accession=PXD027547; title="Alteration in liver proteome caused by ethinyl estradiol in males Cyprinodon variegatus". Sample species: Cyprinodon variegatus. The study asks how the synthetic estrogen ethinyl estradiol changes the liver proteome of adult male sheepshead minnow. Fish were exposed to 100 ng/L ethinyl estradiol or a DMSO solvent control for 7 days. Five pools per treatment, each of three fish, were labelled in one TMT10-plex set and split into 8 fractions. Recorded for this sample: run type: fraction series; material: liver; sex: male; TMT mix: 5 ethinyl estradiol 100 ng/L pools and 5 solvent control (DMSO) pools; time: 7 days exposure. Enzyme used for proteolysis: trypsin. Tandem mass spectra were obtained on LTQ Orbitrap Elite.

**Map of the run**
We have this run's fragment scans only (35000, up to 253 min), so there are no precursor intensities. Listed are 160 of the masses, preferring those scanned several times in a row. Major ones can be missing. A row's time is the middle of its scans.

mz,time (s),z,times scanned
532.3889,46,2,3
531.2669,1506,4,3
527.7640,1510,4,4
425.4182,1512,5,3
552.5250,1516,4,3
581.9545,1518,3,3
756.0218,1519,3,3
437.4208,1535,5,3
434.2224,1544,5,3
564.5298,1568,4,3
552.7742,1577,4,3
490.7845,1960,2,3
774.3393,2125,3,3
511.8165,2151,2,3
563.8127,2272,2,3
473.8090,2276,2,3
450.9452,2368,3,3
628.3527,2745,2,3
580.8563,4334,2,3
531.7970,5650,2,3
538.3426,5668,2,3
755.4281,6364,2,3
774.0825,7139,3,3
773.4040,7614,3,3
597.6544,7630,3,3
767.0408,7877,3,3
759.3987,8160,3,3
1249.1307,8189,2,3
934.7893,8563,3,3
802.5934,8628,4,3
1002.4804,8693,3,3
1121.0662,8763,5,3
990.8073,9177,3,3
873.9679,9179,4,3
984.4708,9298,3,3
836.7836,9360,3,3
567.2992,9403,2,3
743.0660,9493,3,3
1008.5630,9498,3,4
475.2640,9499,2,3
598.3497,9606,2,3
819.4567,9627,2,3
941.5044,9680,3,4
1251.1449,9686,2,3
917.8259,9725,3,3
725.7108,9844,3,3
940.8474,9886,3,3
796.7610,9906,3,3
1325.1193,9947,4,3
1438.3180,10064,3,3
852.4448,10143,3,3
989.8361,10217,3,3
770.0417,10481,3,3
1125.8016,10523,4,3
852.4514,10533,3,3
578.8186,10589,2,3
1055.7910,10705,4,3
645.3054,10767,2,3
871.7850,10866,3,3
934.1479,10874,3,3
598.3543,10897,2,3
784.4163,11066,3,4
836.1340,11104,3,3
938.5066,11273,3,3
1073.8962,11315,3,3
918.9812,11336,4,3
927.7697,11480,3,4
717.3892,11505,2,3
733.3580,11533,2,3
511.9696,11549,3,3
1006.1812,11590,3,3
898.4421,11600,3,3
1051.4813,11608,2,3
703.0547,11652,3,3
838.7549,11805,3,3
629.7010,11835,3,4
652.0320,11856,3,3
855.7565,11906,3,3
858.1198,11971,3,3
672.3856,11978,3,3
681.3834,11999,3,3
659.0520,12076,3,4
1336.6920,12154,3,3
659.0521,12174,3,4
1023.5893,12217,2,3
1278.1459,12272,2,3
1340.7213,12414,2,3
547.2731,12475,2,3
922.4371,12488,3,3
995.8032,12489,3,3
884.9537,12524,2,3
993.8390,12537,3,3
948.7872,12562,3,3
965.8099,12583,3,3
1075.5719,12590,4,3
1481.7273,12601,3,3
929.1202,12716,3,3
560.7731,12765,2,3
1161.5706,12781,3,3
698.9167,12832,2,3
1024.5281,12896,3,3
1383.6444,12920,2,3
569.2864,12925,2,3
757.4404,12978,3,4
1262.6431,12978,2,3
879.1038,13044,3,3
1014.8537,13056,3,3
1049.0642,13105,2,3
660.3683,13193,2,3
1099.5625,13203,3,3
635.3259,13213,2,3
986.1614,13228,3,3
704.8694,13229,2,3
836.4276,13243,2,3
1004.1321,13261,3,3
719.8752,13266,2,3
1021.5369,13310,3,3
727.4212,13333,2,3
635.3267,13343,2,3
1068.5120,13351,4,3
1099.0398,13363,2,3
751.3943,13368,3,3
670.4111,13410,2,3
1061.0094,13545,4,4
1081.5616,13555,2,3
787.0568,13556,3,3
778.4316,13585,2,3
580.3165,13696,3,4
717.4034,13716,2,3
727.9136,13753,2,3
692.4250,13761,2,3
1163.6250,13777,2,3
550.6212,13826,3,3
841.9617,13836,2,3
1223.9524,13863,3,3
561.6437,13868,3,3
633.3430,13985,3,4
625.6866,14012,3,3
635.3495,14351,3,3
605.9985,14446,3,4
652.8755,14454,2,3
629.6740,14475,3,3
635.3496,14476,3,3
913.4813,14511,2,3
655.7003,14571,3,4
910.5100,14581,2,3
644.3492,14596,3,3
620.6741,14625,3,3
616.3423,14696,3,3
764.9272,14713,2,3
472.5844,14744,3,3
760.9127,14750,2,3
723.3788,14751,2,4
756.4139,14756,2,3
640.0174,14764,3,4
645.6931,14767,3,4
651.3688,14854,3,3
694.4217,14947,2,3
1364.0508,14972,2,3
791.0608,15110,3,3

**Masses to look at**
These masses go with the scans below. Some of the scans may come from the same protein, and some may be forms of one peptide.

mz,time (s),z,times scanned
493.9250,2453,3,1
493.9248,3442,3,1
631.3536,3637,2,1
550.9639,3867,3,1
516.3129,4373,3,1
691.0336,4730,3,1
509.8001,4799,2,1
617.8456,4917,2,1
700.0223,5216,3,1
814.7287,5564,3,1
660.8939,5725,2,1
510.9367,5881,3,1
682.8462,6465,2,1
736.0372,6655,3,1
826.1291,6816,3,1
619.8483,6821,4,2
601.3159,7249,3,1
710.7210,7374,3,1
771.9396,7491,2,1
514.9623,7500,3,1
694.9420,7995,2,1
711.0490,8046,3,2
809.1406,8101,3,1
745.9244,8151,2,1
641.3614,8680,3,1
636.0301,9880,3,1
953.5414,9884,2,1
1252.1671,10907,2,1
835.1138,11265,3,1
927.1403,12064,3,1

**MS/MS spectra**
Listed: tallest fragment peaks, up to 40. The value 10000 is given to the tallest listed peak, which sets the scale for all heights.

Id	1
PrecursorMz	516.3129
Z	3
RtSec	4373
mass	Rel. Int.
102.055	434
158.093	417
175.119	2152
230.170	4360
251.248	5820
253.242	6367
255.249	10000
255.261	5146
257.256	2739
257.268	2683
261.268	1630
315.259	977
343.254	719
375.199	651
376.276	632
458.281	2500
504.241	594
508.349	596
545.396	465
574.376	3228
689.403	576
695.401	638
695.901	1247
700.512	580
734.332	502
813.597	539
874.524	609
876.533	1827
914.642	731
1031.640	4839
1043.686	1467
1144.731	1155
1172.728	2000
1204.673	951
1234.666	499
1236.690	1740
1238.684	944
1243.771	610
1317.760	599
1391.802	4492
Explained peaks: y1 175.119; y3 375.199; y4 504.241; y6 734.332; y8 1204.673; b1 343.254; b2 700.512; b3 813.597; b4 914.642; b5 1043.686; b6 1172.728; b7 1243.771; y1-NH3 158.093; a1 315.259; a6 1144.731; Imm-E 102.055; tag ion 230.170
Interpretation: (+229.16)-IK(+229.16)LTEEAER
Reliability: 0.99
From: Histidine ammonia-lyase (A0A3Q2DZE0)

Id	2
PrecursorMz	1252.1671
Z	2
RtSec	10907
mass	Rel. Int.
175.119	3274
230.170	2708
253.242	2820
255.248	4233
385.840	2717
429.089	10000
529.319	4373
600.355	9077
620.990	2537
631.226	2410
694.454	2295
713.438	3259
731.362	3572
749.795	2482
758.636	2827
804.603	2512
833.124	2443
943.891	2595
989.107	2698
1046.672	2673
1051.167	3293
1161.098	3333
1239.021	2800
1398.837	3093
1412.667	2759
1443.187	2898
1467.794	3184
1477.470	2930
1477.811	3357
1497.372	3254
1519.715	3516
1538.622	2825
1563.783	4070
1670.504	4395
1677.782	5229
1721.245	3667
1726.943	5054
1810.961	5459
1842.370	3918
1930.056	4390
Explained peaks: y1 175.119; y7 731.362; b3 529.319; b4 600.355; b5 713.438; tag ion 230.170
Interpretation: (+229.16)-EGLALIN(+0.98)GTQMITSLGAEAVER
Reliability: 0.50
Alternatives: (+229.16)-EGLALINGTQ(+0.98)MITSLGAEAVER (0.25)
From: Histidine ammonia-lyase (A0A3Q2DZE0), if the peptide is right

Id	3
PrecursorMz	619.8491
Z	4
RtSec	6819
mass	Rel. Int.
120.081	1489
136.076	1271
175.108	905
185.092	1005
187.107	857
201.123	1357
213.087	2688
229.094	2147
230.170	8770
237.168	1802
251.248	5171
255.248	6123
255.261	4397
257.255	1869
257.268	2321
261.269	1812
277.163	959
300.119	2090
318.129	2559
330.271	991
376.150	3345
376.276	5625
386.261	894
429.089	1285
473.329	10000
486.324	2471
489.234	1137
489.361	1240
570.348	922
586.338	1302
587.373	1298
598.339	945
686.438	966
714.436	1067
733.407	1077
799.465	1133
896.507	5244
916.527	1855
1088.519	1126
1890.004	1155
Explained peaks: y1 376.276; y2 473.329; y2^2 237.168; y3 587.373; y4 686.438; b3 318.129; b6 916.527; b15 1890.004; y3-NH3 570.348; b2-H2O 185.092; b3-H2O 300.119; a2 175.108; PDY internal 376.150; PDYL internal 489.234; DIQK(+229.16) internal 714.436; K(+229.16)PDY internal 733.407; Imm-Y 136.076; tag ion 230.170
Interpretation: TTDIQK(+229.16)PDYLATVDVNPK(+229.16)
Reliability: 0.90
From: Methanethiol oxidase (A0A3Q2CXJ8)

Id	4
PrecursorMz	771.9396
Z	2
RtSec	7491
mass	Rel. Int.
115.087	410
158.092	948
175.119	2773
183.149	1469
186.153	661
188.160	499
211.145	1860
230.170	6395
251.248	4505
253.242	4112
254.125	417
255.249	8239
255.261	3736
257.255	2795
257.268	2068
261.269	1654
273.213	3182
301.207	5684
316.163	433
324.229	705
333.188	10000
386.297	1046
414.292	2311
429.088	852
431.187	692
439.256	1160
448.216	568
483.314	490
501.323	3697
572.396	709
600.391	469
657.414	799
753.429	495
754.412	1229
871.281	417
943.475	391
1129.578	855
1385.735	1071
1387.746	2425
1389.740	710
Explained peaks: y1 175.119; y3 333.188; y4 448.216; y11 1129.578; b1 301.207; b2 414.292; b3 501.323; b4 600.391; b5 657.414; y1-NH3 158.092; y3-NH3 316.163; y4-NH3 431.187; y7-H2O 753.429; y7-NH3 754.412; b3-H2O 483.314; a1 273.213; a2 386.297; a4 572.396; PL-CO internal 183.149; PL internal 211.145; PLL internal 324.229; DPLL internal 439.256; tag ion 230.170
Interpretation: (+229.16)-AISVGDPLLDGTR
Reliability: 0.99
From: Aldehyde dehydrogenase 9 family, member A1a, tandem duplicate 2 (A0A3Q2CWT6)

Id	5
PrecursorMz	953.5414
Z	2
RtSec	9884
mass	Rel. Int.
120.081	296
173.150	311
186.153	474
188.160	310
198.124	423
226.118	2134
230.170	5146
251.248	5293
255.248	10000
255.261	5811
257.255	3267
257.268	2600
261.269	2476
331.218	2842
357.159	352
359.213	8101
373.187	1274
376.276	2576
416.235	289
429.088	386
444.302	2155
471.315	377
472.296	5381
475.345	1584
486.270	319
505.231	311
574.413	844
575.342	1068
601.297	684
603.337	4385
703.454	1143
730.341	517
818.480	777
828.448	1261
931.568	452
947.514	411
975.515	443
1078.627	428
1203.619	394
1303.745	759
Explained peaks: y1 376.276; y2 475.345; y3 574.413; y4 703.454; y5 818.480; y6 931.568; y7 1078.627; y9 1303.745; b1 359.213; b2 472.296; b3 603.337; b5 828.448; b6 975.515; b8 1203.619; a1 331.218; a2 444.302; a3 575.342; PQ-CO internal 198.124; PQ internal 226.118; MPQ internal 357.159; PQF internal 373.187; PQFL internal 486.270; FLDE internal 505.231; PQFLD internal 601.297; PQFLDE internal 730.341; Imm-F 120.081; tag ion 230.170
Interpretation: (+229.16)-EIMPQFLDEVVK(+229.16)
Reliability: 0.99
From: Aldehyde dehydrogenase 9 family, member A1a, tandem duplicate 2 (A0A3Q2CWT6)

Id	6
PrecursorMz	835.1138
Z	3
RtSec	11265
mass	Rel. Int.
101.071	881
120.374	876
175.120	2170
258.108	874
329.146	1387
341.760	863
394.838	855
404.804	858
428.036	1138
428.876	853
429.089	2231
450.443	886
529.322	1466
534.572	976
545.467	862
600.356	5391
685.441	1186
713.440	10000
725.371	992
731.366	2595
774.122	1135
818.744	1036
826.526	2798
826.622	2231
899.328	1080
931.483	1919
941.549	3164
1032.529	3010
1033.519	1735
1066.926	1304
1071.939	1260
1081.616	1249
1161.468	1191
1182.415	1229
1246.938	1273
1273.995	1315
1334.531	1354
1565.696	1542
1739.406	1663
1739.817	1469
Explained peaks: y1 175.120; y7 731.366; y9 931.483; y10 1032.529; b3 529.322; b4 600.356; b5 713.440; b6 826.526; b7 941.549; b9-H2O 1081.616; a5 685.441; GAE internal 258.108; GAEA internal 329.146; Imm-Q 101.071
Interpretation: (+229.16)-EGLALIN(+0.98)GTQMITSLGAEAVER
Reliability: 0.90
From: Histidine ammonia-lyase (A0A3Q2DZE0)

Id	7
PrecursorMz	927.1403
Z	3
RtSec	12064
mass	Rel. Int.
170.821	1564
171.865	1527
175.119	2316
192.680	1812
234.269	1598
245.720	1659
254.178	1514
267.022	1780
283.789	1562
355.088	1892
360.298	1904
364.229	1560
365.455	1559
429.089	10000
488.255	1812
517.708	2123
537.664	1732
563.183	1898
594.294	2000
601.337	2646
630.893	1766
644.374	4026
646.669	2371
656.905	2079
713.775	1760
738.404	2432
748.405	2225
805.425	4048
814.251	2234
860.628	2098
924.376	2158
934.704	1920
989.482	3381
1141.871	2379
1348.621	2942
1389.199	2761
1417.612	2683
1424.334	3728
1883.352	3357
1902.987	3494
Explained peaks: y1 175.119; y5 644.374; y8 989.482; y11 1348.621; b2 488.255; b3 601.337; b4 748.405; b5 805.425
Interpretation: (+229.16)-EEIFGPVMSVLPFDTEDEVIQR
Reliability: 0.90
From: Aldehyde dehydrogenase 9 family, member A1a, tandem duplicate 2 (A0A3Q2CWT6)

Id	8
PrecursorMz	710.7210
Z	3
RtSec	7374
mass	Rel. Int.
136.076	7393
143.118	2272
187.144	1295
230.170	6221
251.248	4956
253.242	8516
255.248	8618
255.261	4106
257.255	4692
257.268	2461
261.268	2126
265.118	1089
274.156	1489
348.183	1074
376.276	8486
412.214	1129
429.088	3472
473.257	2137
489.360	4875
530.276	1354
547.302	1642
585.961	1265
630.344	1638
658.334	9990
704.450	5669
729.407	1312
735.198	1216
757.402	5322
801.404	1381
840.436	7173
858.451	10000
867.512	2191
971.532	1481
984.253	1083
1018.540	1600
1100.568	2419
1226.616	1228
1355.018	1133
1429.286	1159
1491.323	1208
Explained peaks: y1 376.276; y2 489.360; y4 704.450; y5 867.512; b2 473.257; b3 530.276; b4 658.334; b5 757.402; b6 858.451; b7 971.532; b8 1100.568; b6-H2O 840.436; a4 630.344; a5 729.407; Imm-Y 136.076; tag ion 230.170
Interpretation: (+229.16)-ENGQVTIEYYSQLK(+229.16)
Reliability: 0.99
From: Aldehyde dehydrogenase 9 family, member A1a, tandem duplicate 2 (A0A3Q2CWT6)

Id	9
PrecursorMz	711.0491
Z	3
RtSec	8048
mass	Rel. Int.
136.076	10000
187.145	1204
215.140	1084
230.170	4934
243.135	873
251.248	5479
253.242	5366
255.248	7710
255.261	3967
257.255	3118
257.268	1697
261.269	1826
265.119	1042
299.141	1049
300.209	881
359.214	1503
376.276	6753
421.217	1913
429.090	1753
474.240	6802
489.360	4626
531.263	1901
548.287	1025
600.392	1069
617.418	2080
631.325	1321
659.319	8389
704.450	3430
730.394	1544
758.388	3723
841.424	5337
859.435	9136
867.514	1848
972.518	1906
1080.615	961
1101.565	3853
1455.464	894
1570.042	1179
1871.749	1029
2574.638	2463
Against scan 8, the neutral mass is about 0.98 Da heavier. Shared peaks include that scan's y1, y2, y4 and y5. Shifted by that mass: scan 8's b2 to 474.240, b3 to 531.263, b4 to 659.319, b5 to 758.388, b6 to 859.435.
Explained peaks: y1 376.276; y2 489.360; y3 617.418; y4 704.450; y5 867.514; b1 359.214; b2 474.240; b3 531.263; b4 659.319; b5 758.388; b6 859.435; b7 972.518; b8 1101.565; y3-NH3 600.392; b6-H2O 841.424; a4 631.325; a5 730.394; TI-CO internal 187.145; TI internal 215.140; IE internal 243.135; Imm-Y 136.076; tag ion 230.170
Interpretation: (+229.16)-EN(+0.98)GQVTIEYYSQLK(+229.16)
Reliability: 0.99
From: Aldehyde dehydrogenase 9 family, member A1a, tandem duplicate 2 (A0A3Q2CWT6)

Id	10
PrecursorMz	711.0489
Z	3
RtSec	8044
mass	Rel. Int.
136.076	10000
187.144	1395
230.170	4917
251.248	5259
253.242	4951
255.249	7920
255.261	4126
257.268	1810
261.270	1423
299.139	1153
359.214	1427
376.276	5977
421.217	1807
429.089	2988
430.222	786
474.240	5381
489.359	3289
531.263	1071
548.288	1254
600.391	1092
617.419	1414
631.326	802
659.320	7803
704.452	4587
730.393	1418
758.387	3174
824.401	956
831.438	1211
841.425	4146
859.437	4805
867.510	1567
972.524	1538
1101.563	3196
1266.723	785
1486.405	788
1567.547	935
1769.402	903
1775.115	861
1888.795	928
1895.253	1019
Same precursor as scan 9 and at about the same time. Recurring here: scan 9's b6, b7, b8, y1, y2, y3, y4 and y5.
Explained peaks: y1 376.276; y2 489.359; y3 617.419; y4 704.452; y5 867.510; b1 359.214; b2 474.240; b3 531.263; b4 659.320; b5 758.387; b6 859.437; b7 972.524; b8 1101.563; y3-NH3 600.391; b6-H2O 841.425; a4 631.326; a5 730.393; a6 831.438; Imm-Y 136.076; tag ion 230.170
Interpretation: (+229.16)-EN(+0.98)GQVTIEYYSQLK(+229.16)
Reliability: 0.99
From: Aldehyde dehydrogenase 9 family, member A1a, tandem duplicate 2 (A0A3Q2CWT6)

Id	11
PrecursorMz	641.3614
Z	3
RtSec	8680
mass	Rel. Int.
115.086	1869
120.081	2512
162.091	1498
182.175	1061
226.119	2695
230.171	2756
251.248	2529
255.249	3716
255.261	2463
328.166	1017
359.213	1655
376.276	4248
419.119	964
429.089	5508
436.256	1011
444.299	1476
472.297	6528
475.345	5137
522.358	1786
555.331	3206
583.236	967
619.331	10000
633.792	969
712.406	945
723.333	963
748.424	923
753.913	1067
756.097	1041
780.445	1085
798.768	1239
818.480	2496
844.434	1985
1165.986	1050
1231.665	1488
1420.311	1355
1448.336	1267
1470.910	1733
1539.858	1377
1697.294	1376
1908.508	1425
Against scan 5, the neutral mass is about 15.99 Da heavier. Shared peaks include that scan's b1, b2, y1, y2 and y5. Shifted by that mass: that scan's b3 to 619.331.
Explained peaks: y1 376.276; y2 475.345; y5 818.480; b1 359.213; b2 472.297; b3 619.331; b3-CH4SO 555.331; b5-CH4SO 780.445; a2 444.299; PQ internal 226.119; Imm-F 120.081; tag ion 230.171
Interpretation: (+229.16)-EIM(+15.99)PQFLDEVVK(+229.16)
Reliability: 0.99
From: Aldehyde dehydrogenase 9 family, member A1a, tandem duplicate 2 (A0A3Q2CWT6)

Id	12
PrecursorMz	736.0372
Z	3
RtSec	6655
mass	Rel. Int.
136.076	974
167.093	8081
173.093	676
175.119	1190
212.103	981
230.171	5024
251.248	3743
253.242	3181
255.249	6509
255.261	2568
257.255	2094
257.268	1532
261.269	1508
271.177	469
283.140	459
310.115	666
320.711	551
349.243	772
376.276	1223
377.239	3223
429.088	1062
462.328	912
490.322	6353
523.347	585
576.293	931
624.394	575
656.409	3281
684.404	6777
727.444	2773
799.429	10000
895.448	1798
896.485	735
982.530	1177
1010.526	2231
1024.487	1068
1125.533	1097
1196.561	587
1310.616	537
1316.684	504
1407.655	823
Explained peaks: y1 175.119; y5 576.293; y8 895.448; y9 1024.487; y10 1125.533; y11 1196.561; y12 1310.616; y13 1407.655; b1 377.239; b2 490.322; b3 684.404; b4 799.429; b5 896.485; b6 1010.526; y2-NH3 271.177; a1 349.243; a2 462.328; a3 656.409; a6 982.530; AT internal 173.093; PN internal 212.103; PNA internal 283.140; H(+57.02)D internal 310.115; Imm-Y 136.076; tag ion 230.171
Interpretation: (+229.16)-FLH(+57.02)DPNATEGYVGC(+57.02)ALR
Reliability: 0.75
From: Methanethiol oxidase (A0A3Q2CXJ8), if the peptide is right

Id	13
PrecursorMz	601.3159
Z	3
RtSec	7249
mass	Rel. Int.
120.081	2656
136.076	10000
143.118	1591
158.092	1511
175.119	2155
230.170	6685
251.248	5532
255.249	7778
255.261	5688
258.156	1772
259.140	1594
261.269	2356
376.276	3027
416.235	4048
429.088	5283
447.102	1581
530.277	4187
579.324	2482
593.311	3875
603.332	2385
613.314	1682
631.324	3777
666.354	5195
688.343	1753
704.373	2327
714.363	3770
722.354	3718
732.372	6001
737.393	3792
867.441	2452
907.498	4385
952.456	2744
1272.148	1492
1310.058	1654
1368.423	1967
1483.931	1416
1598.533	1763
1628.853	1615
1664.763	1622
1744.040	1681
Explained peaks: y1 175.119; y5 579.324; y6 666.354; y7 737.393; y9 907.498; b2 416.235; b3 530.277; b4 631.324; b5 732.372; b7 952.456; y1-NH3 158.092; y2-H2O 258.156; y2-NH3 259.140; b4-H2O 613.314; b5-H2O 714.363; a4 603.332; a5 704.373; Imm-F 120.081; Imm-Y 136.076; tag ion 230.170
Interpretation: (+229.16)-AN(+0.98)NTTYGLASGVFTR
Reliability: 0.95
From: Aldehyde dehydrogenase 9 family, member A1a, tandem duplicate 2 (A0A3Q2CWT6)

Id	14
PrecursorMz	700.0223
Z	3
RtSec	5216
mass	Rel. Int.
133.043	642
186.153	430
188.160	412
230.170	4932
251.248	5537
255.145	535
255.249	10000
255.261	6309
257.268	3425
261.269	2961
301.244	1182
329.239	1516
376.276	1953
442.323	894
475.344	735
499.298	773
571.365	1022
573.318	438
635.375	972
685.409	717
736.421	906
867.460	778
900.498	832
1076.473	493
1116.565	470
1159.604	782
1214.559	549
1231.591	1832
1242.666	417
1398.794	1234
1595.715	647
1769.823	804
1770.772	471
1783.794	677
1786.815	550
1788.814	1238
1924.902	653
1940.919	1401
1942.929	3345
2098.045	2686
Explained peaks: y1 376.276; y2 475.344; y3 635.375; y4 736.421; y5 867.460; y12 1769.823; b1 329.239; b2 442.323; b3 571.365; b4 685.409; b7 1116.565; b8 1231.591; b8-NH3 1214.559; a1 301.244; precursor 2098.045; Imm-C(cam) 133.043; tag ion 230.170
Interpretation: (+229.16)-VLENC(+57.02)RDDMTC(+57.02)VK(+229.16)
Reliability: 0.99
From: Aldehyde dehydrogenase 9 family, member A1a, tandem duplicate 2 (A0A3Q2CWT6)

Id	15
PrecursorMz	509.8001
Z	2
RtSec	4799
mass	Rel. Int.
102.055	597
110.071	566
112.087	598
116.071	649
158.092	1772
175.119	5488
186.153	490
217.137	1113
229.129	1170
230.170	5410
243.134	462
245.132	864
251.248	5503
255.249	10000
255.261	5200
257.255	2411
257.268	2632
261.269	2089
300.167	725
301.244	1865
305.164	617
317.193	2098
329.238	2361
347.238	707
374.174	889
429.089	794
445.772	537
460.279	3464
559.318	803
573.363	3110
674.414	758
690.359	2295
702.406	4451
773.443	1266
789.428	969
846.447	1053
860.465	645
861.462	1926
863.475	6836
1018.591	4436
Explained peaks: y1 175.119; y3 317.193; y5 559.318; y6 690.359; b1 329.238; b2 460.279; b3 573.363; b4 702.406; b5 773.443; y1-NH3 158.092; y2-NH3 229.129; y3-NH3 300.167; a1 301.244; a4 674.414; precursor 1018.591; MLE internal 374.174; Imm-E 102.055; Imm-R-NH3 112.087; tag ion 230.170
Interpretation: (+229.16)-VMLEAAR
Reliability: 0.99
From: Aldehyde dehydrogenase 9 family, member A1a, tandem duplicate 2 (A0A3Q2CWT6)

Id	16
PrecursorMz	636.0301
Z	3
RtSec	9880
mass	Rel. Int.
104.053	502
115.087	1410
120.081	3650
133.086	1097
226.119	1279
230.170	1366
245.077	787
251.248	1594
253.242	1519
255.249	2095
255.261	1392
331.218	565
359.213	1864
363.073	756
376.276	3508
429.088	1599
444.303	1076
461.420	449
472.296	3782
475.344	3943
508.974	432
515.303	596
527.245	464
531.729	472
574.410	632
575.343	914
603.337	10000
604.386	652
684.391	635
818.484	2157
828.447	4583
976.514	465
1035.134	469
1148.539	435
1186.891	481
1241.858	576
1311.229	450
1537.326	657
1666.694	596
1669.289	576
The same neutral mass as scan 5, at another charge and at about the same time. Shared peaks include that scan's b1, b2, b3, b5, y1, y2, y3 and y5.
Explained peaks: y1 376.276; y2 475.344; y3 574.410; y5 818.484; b1 359.213; b2 472.296; b3 603.337; b5 828.447; a1 331.218; a2 444.303; a3 575.343; PQ internal 226.119; DE internal 245.077; Imm-M 104.053; Imm-F 120.081; tag ion 230.170
Interpretation: (+229.16)-EIMPQFLDEVVK(+229.16)
Reliability: 0.99
From: Aldehyde dehydrogenase 9 family, member A1a, tandem duplicate 2 (A0A3Q2CWT6)

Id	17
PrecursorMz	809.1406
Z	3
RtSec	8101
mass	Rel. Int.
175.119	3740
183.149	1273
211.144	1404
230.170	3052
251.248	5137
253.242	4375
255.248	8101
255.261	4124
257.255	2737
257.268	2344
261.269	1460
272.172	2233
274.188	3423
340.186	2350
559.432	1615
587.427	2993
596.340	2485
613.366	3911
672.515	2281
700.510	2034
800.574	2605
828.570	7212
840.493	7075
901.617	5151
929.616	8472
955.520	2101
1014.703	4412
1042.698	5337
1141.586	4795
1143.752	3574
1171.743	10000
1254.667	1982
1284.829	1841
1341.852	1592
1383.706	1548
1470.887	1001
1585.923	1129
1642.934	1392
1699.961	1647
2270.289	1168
Explained peaks: y1 175.119; y2 274.188; y5 613.366; y8 840.493; y9 955.520; y11 1141.586; y12 1254.667; y13 1383.706; b1 587.427; b2 700.510; b3 828.570; b4 929.616; b5 1042.698; b6 1171.743; b7 1284.829; b8 1341.852; b9 1470.887; b10 1585.923; b11 1642.934; b12 1699.961; y5-NH3 596.340; a1 559.432; a2 672.515; a3 800.574; a4 901.617; a5 1014.703; a6 1143.752; IP-CO internal 183.149; IP internal 211.144; PLE internal 340.186; tag ion 230.170
Interpretation: (+229.16)-K(+229.16)LQTLELGEDGGIPLEVR
Reliability: 0.99
From: Methanethiol oxidase (A0A3Q2CXJ8)

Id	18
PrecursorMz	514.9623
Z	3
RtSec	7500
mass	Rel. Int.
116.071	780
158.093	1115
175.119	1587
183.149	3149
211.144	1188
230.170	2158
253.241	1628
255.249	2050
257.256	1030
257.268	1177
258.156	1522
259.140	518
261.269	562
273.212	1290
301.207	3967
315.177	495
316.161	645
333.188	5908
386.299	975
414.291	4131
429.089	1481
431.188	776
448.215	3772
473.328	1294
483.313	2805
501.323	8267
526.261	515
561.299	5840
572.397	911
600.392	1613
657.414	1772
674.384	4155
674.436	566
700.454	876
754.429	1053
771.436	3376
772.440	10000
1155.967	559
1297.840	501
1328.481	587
Same neutral mass as scan 4, at another charge and at about the same time. Recurring here: scan 4's b1, b2, b3, b4, b5, y1, y3 and y4.
Explained peaks: y1 175.119; y3 333.188; y4 448.215; y5 561.299; y6 674.384; y7 771.436; b1 301.207; b2 414.291; b3 501.323; b4 600.392; b5 657.414; b6 772.440; y1-NH3 158.093; y2-H2O 258.156; y2-NH3 259.140; y3-H2O 315.177; y3-NH3 316.161; y4-NH3 431.188; b3-H2O 483.313; b6-H2O 754.429; a1 273.212; a2 386.299; a3 473.328; a4 572.397; PL-CO internal 183.149; PL internal 211.144; tag ion 230.170
Interpretation: (+229.16)-AISVGDPLLDGTR
Reliability: 0.99
From: Aldehyde dehydrogenase 9 family, member A1a, tandem duplicate 2 (A0A3Q2CWT6)

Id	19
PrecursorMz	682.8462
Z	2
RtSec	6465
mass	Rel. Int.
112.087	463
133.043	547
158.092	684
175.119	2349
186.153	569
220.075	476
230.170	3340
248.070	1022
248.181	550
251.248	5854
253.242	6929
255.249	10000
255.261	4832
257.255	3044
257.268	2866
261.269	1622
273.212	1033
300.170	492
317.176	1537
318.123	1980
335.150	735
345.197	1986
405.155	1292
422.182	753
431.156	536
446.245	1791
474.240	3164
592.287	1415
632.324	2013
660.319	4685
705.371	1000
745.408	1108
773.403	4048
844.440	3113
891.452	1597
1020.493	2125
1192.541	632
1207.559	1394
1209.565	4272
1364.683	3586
Explained peaks: y1 175.119; y2 335.150; y3 422.182; y5 592.287; y6 705.371; y7 891.452; y8 1020.493; b1 345.197; b2 474.240; b3 660.319; b4 773.403; b5 844.440; y1-NH3 158.092; y2-NH3 318.123; y3-NH3 405.155; a2 446.245; a3 632.324; a4 745.408; precursor 1364.683; Imm-R-NH3 112.087; Imm-C(cam) 133.043; tag ion 230.170
Interpretation: (+229.16)-DEWLAVSC(+57.02)R
Reliability: 0.99
From: Histidine ammonia-lyase (A0A3Q2DZE0)

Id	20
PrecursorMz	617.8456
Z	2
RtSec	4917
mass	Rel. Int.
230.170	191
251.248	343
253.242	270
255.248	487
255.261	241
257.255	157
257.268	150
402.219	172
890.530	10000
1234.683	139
Explained peaks: b2 402.219; precursor 1234.683; tag ion 230.170
Interpretation: (+229.16)-GDWAAEK(+229.16)
Reliability: 0.60
From: Methanethiol oxidase (A0A3Q2CXJ8), if the peptide is right

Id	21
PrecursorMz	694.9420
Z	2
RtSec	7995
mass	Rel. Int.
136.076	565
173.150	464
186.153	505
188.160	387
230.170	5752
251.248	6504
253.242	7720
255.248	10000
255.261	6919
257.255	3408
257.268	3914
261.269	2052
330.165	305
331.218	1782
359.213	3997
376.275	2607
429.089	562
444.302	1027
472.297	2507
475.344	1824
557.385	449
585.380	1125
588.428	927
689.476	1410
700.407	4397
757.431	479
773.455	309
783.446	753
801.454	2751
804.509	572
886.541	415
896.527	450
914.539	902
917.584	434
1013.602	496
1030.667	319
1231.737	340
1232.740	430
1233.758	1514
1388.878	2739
Explained peaks: y1 376.275; y2 475.344; y3 588.428; y4 689.476; y5 804.509; y6 917.584; y7 1030.667; b1 359.213; b2 472.297; b3 585.380; b4 700.407; b5 801.454; b6 914.539; b7 1013.602; b5-H2O 783.446; b6-H2O 896.527; a1 331.218; a2 444.302; a3 557.385; a5 773.455; a6 886.541; precursor 1388.878; LDT internal 330.165; tag ion 230.170
Interpretation: (+229.16)-ELLDTIVK(+229.16)
Reliability: 0.99
From: Histidine ammonia-lyase (A0A3Q2DZE0)

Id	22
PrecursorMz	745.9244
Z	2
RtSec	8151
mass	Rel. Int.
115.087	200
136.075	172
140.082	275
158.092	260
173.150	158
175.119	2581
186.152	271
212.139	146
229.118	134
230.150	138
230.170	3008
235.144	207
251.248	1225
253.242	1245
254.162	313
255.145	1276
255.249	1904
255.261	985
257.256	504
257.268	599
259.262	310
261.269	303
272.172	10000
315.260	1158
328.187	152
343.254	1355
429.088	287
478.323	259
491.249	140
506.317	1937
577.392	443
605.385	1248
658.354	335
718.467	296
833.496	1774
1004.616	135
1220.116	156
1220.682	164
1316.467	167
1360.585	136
Explained peaks: y1 175.119; y2 272.172; y6 658.354; b1 343.254; b2 506.317; b3 605.385; b4 718.467; b5 833.496; y1-NH3 158.092; y2-H2O 254.162; y2-NH3 255.145; a1 315.260; a2 478.323; a3 577.392; ID internal 229.118; VID internal 328.187; YVID internal 491.249; Imm-Y 136.075; tag ion 230.170
Interpretation: (+229.16)-IYVIDIGTDPR
Reliability: 0.99
From: Methanethiol oxidase (A0A3Q2CXJ8)

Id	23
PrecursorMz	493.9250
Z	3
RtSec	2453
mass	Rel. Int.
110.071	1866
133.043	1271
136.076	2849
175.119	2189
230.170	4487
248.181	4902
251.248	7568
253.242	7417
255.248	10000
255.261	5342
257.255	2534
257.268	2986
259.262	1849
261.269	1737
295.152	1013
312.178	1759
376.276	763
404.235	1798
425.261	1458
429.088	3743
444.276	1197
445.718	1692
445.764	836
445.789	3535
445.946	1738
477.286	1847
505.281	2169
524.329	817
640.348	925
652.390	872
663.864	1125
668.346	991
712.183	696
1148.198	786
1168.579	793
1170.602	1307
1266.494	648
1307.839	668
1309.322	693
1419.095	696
Explained peaks: y1 175.119; y2 312.178; y3 425.261; y4 524.329; y5 652.390; b2 404.235; b3 505.281; b4 668.346; b8 1168.579; y2-NH3 295.152; a3 477.286; a4 640.348; Imm-H 110.071; Imm-C(cam) 133.043; Imm-Y 136.076; tag ion 230.170
Interpretation: (+229.16)-SSTYC(+57.02)QVIHR
Reliability: 0.99
From: Methanethiol oxidase (A0A3Q2CXJ8)

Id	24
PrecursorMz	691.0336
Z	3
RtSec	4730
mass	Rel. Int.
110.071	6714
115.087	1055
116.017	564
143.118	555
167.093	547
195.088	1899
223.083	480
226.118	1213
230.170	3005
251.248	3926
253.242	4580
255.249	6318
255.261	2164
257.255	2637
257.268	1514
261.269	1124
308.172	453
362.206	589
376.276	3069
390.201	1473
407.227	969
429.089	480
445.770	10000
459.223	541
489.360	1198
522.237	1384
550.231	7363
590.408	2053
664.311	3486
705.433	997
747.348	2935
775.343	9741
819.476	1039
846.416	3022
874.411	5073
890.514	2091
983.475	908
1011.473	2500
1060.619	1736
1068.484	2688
Explained peaks: y1 376.276; y2 489.360; y3 590.408; y4 705.433; y5 819.476; y6 890.514; y8 1060.619; b1 390.201; b2 550.231; b4 775.343; b5 874.411; b6 1011.473; b7 1068.484; a1 362.206; a2 522.237; a4 747.348; a5 846.416; a6 983.475; HG-CO internal 167.093; HG internal 195.088; PQ internal 226.118; HGI internal 308.172; Imm-H 110.071; tag ion 230.170
Interpretation: (+229.16)-C(+57.02)C(+57.02)PQVHGIANDTIK(+229.16)
Reliability: 0.99
From: Histidine ammonia-lyase (A0A3Q2DZE0)

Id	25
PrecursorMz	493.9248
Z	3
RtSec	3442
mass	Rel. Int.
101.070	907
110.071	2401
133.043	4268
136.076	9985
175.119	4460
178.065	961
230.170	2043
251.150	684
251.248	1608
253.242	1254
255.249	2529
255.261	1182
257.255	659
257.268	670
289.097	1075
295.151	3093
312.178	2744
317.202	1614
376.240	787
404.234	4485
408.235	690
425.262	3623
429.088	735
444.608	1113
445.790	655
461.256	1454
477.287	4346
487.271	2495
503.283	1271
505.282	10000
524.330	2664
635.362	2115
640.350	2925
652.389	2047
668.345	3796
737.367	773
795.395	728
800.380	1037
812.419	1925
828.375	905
The same precursor as scan 23, but 16 min later. Shared peaks include that scan's b2, b3, b4, y1, y2, y3, y4 and y5.
Explained peaks: y1 175.119; y2 312.178; y3 425.262; y4 524.330; y5 652.389; y6 812.419; b1 317.202; b2 404.234; b3 505.282; b4 668.345; b5 828.375; y2-NH3 295.151; y3-NH3 408.235; y5-NH3 635.362; y6-NH3 795.395; b3-H2O 487.271; a2 376.240; a3 477.287; a4 640.350; a5 800.380; IH internal 251.150; C(+57.02)Q internal 289.097; Imm-Q 101.070; Imm-H 110.071; Imm-C(cam) 133.043; Imm-Y 136.076; tag ion 230.170
Interpretation: (+229.16)-SSTYC(+57.02)QVIHR
Reliability: 0.99
From: Methanethiol oxidase (A0A3Q2CXJ8)

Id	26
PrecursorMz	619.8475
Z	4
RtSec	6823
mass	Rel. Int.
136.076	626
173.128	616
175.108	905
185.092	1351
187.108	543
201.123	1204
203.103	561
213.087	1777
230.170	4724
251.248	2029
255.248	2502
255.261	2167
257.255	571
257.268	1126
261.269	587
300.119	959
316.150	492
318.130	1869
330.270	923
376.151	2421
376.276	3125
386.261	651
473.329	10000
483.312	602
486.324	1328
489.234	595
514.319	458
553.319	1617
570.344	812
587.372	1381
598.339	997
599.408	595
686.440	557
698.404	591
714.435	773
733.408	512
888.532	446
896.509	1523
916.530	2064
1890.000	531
Same precursor as scan 3 and at about the same time. Shared peaks include scan 3's b3, b6, b15, y1, y2, y3 and y4.
Explained peaks: y1 376.276; y2 473.329; y3 587.372; y4 686.440; b2 203.103; b3 318.130; b6 916.530; b15 1890.000; y3-NH3 570.344; b2-H2O 185.092; b3-H2O 300.119; a2 175.108; a6 888.532; TV-CO internal 173.128; TV internal 201.123; PD internal 213.087; TVD internal 316.150; PDY internal 376.151; QK(+229.16) internal 486.324; PDYL internal 489.234; IQK(+229.16) internal 599.408; QK(+229.16)PD internal 698.404; DIQK(+229.16) internal 714.435; K(+229.16)PDY internal 733.408; Imm-Y 136.076; tag ion 230.170
Interpretation: TTDIQK(+229.16)PDYLATVDVNPK(+229.16)
Reliability: 0.90
From: Methanethiol oxidase (A0A3Q2CXJ8)

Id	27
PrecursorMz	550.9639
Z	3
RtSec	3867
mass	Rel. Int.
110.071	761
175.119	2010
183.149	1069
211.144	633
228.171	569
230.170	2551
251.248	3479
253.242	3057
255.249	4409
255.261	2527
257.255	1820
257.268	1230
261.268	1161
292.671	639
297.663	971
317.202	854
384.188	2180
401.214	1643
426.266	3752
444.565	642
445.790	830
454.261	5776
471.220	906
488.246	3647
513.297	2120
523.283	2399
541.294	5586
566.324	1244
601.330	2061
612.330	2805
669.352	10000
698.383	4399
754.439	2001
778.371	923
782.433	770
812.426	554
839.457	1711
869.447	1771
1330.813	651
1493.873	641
Explained peaks: y1 175.119; y3 401.214; y4 488.246; y5 601.330; y6 698.383; y7 812.426; y8 869.447; b1 317.202; b2 454.261; b3 541.294; b4 612.330; b5 669.352; b6 782.433; b7 839.457; y3-NH3 384.188; y4-NH3 471.220; b3-H2O 523.283; b4-H2O^2 297.663; a2 426.266; a3 513.297; a6 754.439; PL-CO internal 183.149; PL internal 211.144; Imm-H 110.071; tag ion 230.170
Interpretation: (+229.16)-SHSAGLGNPLSPER
Reliability: 0.99
From: Histidine ammonia-lyase (A0A3Q2DZE0)

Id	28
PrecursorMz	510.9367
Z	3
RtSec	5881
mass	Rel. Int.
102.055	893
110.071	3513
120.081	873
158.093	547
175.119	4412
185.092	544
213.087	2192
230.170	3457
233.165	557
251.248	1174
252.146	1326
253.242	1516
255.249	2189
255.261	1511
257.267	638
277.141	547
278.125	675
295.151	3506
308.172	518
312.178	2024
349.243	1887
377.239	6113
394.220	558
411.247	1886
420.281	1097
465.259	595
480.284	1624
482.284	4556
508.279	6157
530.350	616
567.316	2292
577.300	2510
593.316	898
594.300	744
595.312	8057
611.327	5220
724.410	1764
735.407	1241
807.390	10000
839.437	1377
Explained peaks: y1 175.119; y2 312.178; y3 411.247; y4 482.284; y5 611.327; y6 724.410; y7 839.437; b1 377.239; b2 508.279; b3 595.312; b5 807.390; y1-NH3 158.093; y2-NH3 295.151; y3-NH3 394.220; y4-NH3 465.259; y5-H2O 593.316; y5-NH3 594.300; b3-H2O 577.300; a1 349.243; a2 480.284; a3 567.316; SP internal 185.092; PD internal 213.087; AVH internal 308.172; Imm-E 102.055; Imm-H 110.071; Imm-F 120.081; tag ion 230.170
Interpretation: (+229.16)-FMSPDIEAVHR
Reliability: 0.99
From: Histidine ammonia-lyase (A0A3Q2DZE0)

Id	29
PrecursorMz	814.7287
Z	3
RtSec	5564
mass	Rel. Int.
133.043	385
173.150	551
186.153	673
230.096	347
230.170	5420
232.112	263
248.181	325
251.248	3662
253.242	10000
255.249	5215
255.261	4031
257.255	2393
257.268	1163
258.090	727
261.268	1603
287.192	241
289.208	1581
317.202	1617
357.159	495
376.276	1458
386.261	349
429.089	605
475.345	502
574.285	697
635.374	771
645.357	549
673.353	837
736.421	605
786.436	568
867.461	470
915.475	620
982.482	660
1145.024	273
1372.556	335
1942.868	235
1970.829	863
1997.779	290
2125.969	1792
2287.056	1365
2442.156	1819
Relative to scan 14, this peptide measures about 344.12 Da heavier. Recurring here: scan 14's y1, y2, y3, y4 and y5. Moved by the same mass: that scan's b1 to 673.353 (b4 here), b2 to 786.436 (b5 here), b3 to 915.475 (b6 here).
Explained peaks: y1 376.276; y2 475.345; y3 635.374; y4 736.421; y5 867.461; y6 982.482; y15 2125.969; b1 317.202; b3 574.285; b4 673.353; b5 786.436; b6 915.475; a1 289.208; a2 386.261; a4 645.357; precursor 2442.156; PC(+57.02)V internal 357.159; Imm-C(cam) 133.043; tag ion 230.170
Interpretation: (+229.16)-SPC(+57.02)VLENC(+57.02)RDDMTC(+57.02)VK(+229.16)
Reliability: 0.99
From: Aldehyde dehydrogenase 9 family, member A1a, tandem duplicate 2 (A0A3Q2CWT6)

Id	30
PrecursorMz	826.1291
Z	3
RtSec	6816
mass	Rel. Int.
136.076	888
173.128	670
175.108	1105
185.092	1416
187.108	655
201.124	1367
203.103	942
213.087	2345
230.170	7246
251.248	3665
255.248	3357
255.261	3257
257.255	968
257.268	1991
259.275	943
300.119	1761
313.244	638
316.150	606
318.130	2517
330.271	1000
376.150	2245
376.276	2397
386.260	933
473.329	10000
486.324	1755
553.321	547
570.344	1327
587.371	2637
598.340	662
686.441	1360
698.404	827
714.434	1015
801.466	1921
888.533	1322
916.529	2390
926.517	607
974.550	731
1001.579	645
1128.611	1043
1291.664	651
The same neutral mass as scan 3, in a different charge state and at about the same time. The peaks in common include scan 3's b3, b6, y1, y2, y3 and y4.
Explained peaks: y1 376.276; y2 473.329; y3 587.371; y4 686.441; y5 801.466; y7 1001.579; b2 203.103; b3 318.130; b6 916.529; b8 1128.611; b9 1291.664; y3-NH3 570.344; b2-H2O 185.092; b3-H2O 300.119; a2 175.108; a6 888.533; TV-CO internal 173.128; TV internal 201.124; PD internal 213.087; TVD internal 316.150; PDY internal 376.150; QK(+229.16) internal 486.324; QK(+229.16)PD internal 698.404; DIQK(+229.16) internal 714.434; Imm-Y 136.076; tag ion 230.170
Interpretation: TTDIQK(+229.16)PDYLATVDVNPK(+229.16)
Reliability: 0.99
From: Methanethiol oxidase (A0A3Q2CXJ8)

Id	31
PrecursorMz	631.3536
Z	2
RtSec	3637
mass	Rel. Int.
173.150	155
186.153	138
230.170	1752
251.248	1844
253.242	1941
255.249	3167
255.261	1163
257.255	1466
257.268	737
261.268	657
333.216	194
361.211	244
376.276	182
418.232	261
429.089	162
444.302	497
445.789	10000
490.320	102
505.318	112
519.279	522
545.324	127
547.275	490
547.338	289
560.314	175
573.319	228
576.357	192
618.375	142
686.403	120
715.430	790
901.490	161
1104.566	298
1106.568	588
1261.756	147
Explained peaks: y1 376.276; y3 490.320; y4 547.338; y5 618.375; y6 715.430; y8 901.490; b1 361.211; b2 418.232; b3 547.275; a1 333.216; a3 519.279; tag ion 230.170
Interpretation: (+229.16)-MGEPAGGGK(+229.16)
Reliability: 0.90
From: Methanethiol oxidase (A0A3Q2CXJ8)

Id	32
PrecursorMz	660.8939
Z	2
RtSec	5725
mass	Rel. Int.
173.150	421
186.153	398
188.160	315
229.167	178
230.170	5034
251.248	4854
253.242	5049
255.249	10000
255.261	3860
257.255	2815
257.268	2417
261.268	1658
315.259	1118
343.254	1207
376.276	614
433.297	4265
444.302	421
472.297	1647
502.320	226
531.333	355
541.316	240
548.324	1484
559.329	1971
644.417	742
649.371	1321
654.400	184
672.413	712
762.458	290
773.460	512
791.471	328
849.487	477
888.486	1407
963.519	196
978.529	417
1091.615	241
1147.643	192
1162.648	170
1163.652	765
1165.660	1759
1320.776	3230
Explained peaks: y1 376.276; y2 433.297; y3 548.324; y4 649.371; y5 762.458; y6 849.487; y7 978.529; b1 343.254; b2 472.297; b3 559.329; b4 672.413; b5 773.460; b6 888.486; b3-H2O 541.316; b4-H2O 654.400; a1 315.259; a2 444.302; a3 531.333; a4 644.417; precursor 1320.776; tag ion 230.170
Interpretation: (+229.16)-LESITN(+0.98)GK(+229.16)
Reliability: 0.99
From: Aldehyde dehydrogenase 9 family, member A1a, tandem duplicate 2 (A0A3Q2CWT6)

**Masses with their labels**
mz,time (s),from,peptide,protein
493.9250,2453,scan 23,(+229.16)-SSTYC(+57.02)QVIHR,Methanethiol oxidase (A0A3Q2CXJ8)
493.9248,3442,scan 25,(+229.16)-SSTYC(+57.02)QVIHR,Methanethiol oxidase (A0A3Q2CXJ8)
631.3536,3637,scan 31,(+229.16)-MGEPAGGGK(+229.16),Methanethiol oxidase (A0A3Q2CXJ8)
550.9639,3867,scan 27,(+229.16)-SHSAGLGNPLSPER,Histidine ammonia-lyase (A0A3Q2DZE0)
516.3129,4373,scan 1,(+229.16)-IK(+229.16)LTEEAER,Histidine ammonia-lyase (A0A3Q2DZE0)
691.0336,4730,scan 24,(+229.16)-C(+57.02)C(+57.02)PQVHGIANDTIK(+229.16),Histidine ammonia-lyase (A0A3Q2DZE0)
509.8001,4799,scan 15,(+229.16)-VMLEAAR,"Aldehyde dehydrogenase 9 family, member A1a, tandem duplicate 2 (A0A3Q2CWT6)"
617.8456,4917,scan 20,(+229.16)-GDWAAEK(+229.16) (uncertain),"Methanethiol oxidase (A0A3Q2CXJ8), if the peptide is right"
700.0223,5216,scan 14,(+229.16)-VLENC(+57.02)RDDMTC(+57.02)VK(+229.16),"Aldehyde dehydrogenase 9 family, member A1a, tandem duplicate 2 (A0A3Q2CWT6)"
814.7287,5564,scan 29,(+229.16)-SPC(+57.02)VLENC(+57.02)RDDMTC(+57.02)VK(+229.16),"Aldehyde dehydrogenase 9 family, member A1a, tandem duplicate 2 (A0A3Q2CWT6)"
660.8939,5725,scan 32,(+229.16)-LESITN(+0.98)GK(+229.16),"Aldehyde dehydrogenase 9 family, member A1a, tandem duplicate 2 (A0A3Q2CWT6)"
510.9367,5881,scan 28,(+229.16)-FMSPDIEAVHR,Histidine ammonia-lyase (A0A3Q2DZE0)
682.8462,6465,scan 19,(+229.16)-DEWLAVSC(+57.02)R,Histidine ammonia-lyase (A0A3Q2DZE0)
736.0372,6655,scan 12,(+229.16)-FLH(+57.02)DPNATEGYVGC(+57.02)ALR (uncertain),"Methanethiol oxidase (A0A3Q2CXJ8), if the peptide is right"
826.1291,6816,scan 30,TTDIQK(+229.16)PDYLATVDVNPK(+229.16),Methanethiol oxidase (A0A3Q2CXJ8)
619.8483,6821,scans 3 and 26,TTDIQK(+229.16)PDYLATVDVNPK(+229.16),Methanethiol oxidase (A0A3Q2CXJ8)
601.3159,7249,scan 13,(+229.16)-AN(+0.98)NTTYGLASGVFTR,"Aldehyde dehydrogenase 9 family, member A1a, tandem duplicate 2 (A0A3Q2CWT6)"
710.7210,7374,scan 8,(+229.16)-ENGQVTIEYYSQLK(+229.16),"Aldehyde dehydrogenase 9 family, member A1a, tandem duplicate 2 (A0A3Q2CWT6)"
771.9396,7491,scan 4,(+229.16)-AISVGDPLLDGTR,"Aldehyde dehydrogenase 9 family, member A1a, tandem duplicate 2 (A0A3Q2CWT6)"
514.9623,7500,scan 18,(+229.16)-AISVGDPLLDGTR,"Aldehyde dehydrogenase 9 family, member A1a, tandem duplicate 2 (A0A3Q2CWT6)"
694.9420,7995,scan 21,(+229.16)-ELLDTIVK(+229.16),Histidine ammonia-lyase (A0A3Q2DZE0)
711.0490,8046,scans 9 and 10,(+229.16)-EN(+0.98)GQVTIEYYSQLK(+229.16),"Aldehyde dehydrogenase 9 family, member A1a, tandem duplicate 2 (A0A3Q2CWT6)"
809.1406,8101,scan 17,(+229.16)-K(+229.16)LQTLELGEDGGIPLEVR,Methanethiol oxidase (A0A3Q2CXJ8)
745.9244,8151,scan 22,(+229.16)-IYVIDIGTDPR,Methanethiol oxidase (A0A3Q2CXJ8)
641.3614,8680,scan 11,(+229.16)-EIM(+15.99)PQFLDEVVK(+229.16),"Aldehyde dehydrogenase 9 family, member A1a, tandem duplicate 2 (A0A3Q2CWT6)"
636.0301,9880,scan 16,(+229.16)-EIMPQFLDEVVK(+229.16),"Aldehyde dehydrogenase 9 family, member A1a, tandem duplicate 2 (A0A3Q2CWT6)"
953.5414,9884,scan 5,(+229.16)-EIMPQFLDEVVK(+229.16),"Aldehyde dehydrogenase 9 family, member A1a, tandem duplicate 2 (A0A3Q2CWT6)"
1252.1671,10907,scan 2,(+229.16)-EGLALIN(+0.98)GTQMITSLGAEAVER (uncertain),"Histidine ammonia-lyase (A0A3Q2DZE0), if the peptide is right"
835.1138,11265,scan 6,(+229.16)-EGLALIN(+0.98)GTQMITSLGAEAVER,Histidine ammonia-lyase (A0A3Q2DZE0)
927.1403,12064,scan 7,(+229.16)-EEIFGPVMSVLPFDTEDEVIQR,"Aldehyde dehydrogenase 9 family, member A1a, tandem duplicate 2 (A0A3Q2CWT6)"

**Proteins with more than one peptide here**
- Scans 1, 6, 19, 21, 24, 27 and 28: 7 peptides of Histidine ammonia-lyase (A0A3Q2DZE0). These scans cover residues 10-18, 136-144, 151-158, 193-206, 301-322, 399-412 and 595-605 of its 654 residues. Scan 2 may belong here too.
- Scans 3, 17, 22, 23, 25, 26, 30 and 31: 5 peptides of Methanethiol oxidase (A0A3Q2CXJ8). These scans cover residues 34-61, 103-113, 151-159 and 237-254 of its 472 residues. Scans 12 and 20 may belong here too.
- Scans 4, 5, 7, 8, 9, 10, 11, 13, 14, 15, 16, 18, 29 and 32: 9 peptides of Aldehyde dehydrogenase 9 family, member A1a, tandem duplicate 2 (A0A3Q2CWT6). These scans cover residues 87-93, 105-112, 310-321, 325-337, 385-437 and 479-492 of its 505 residues.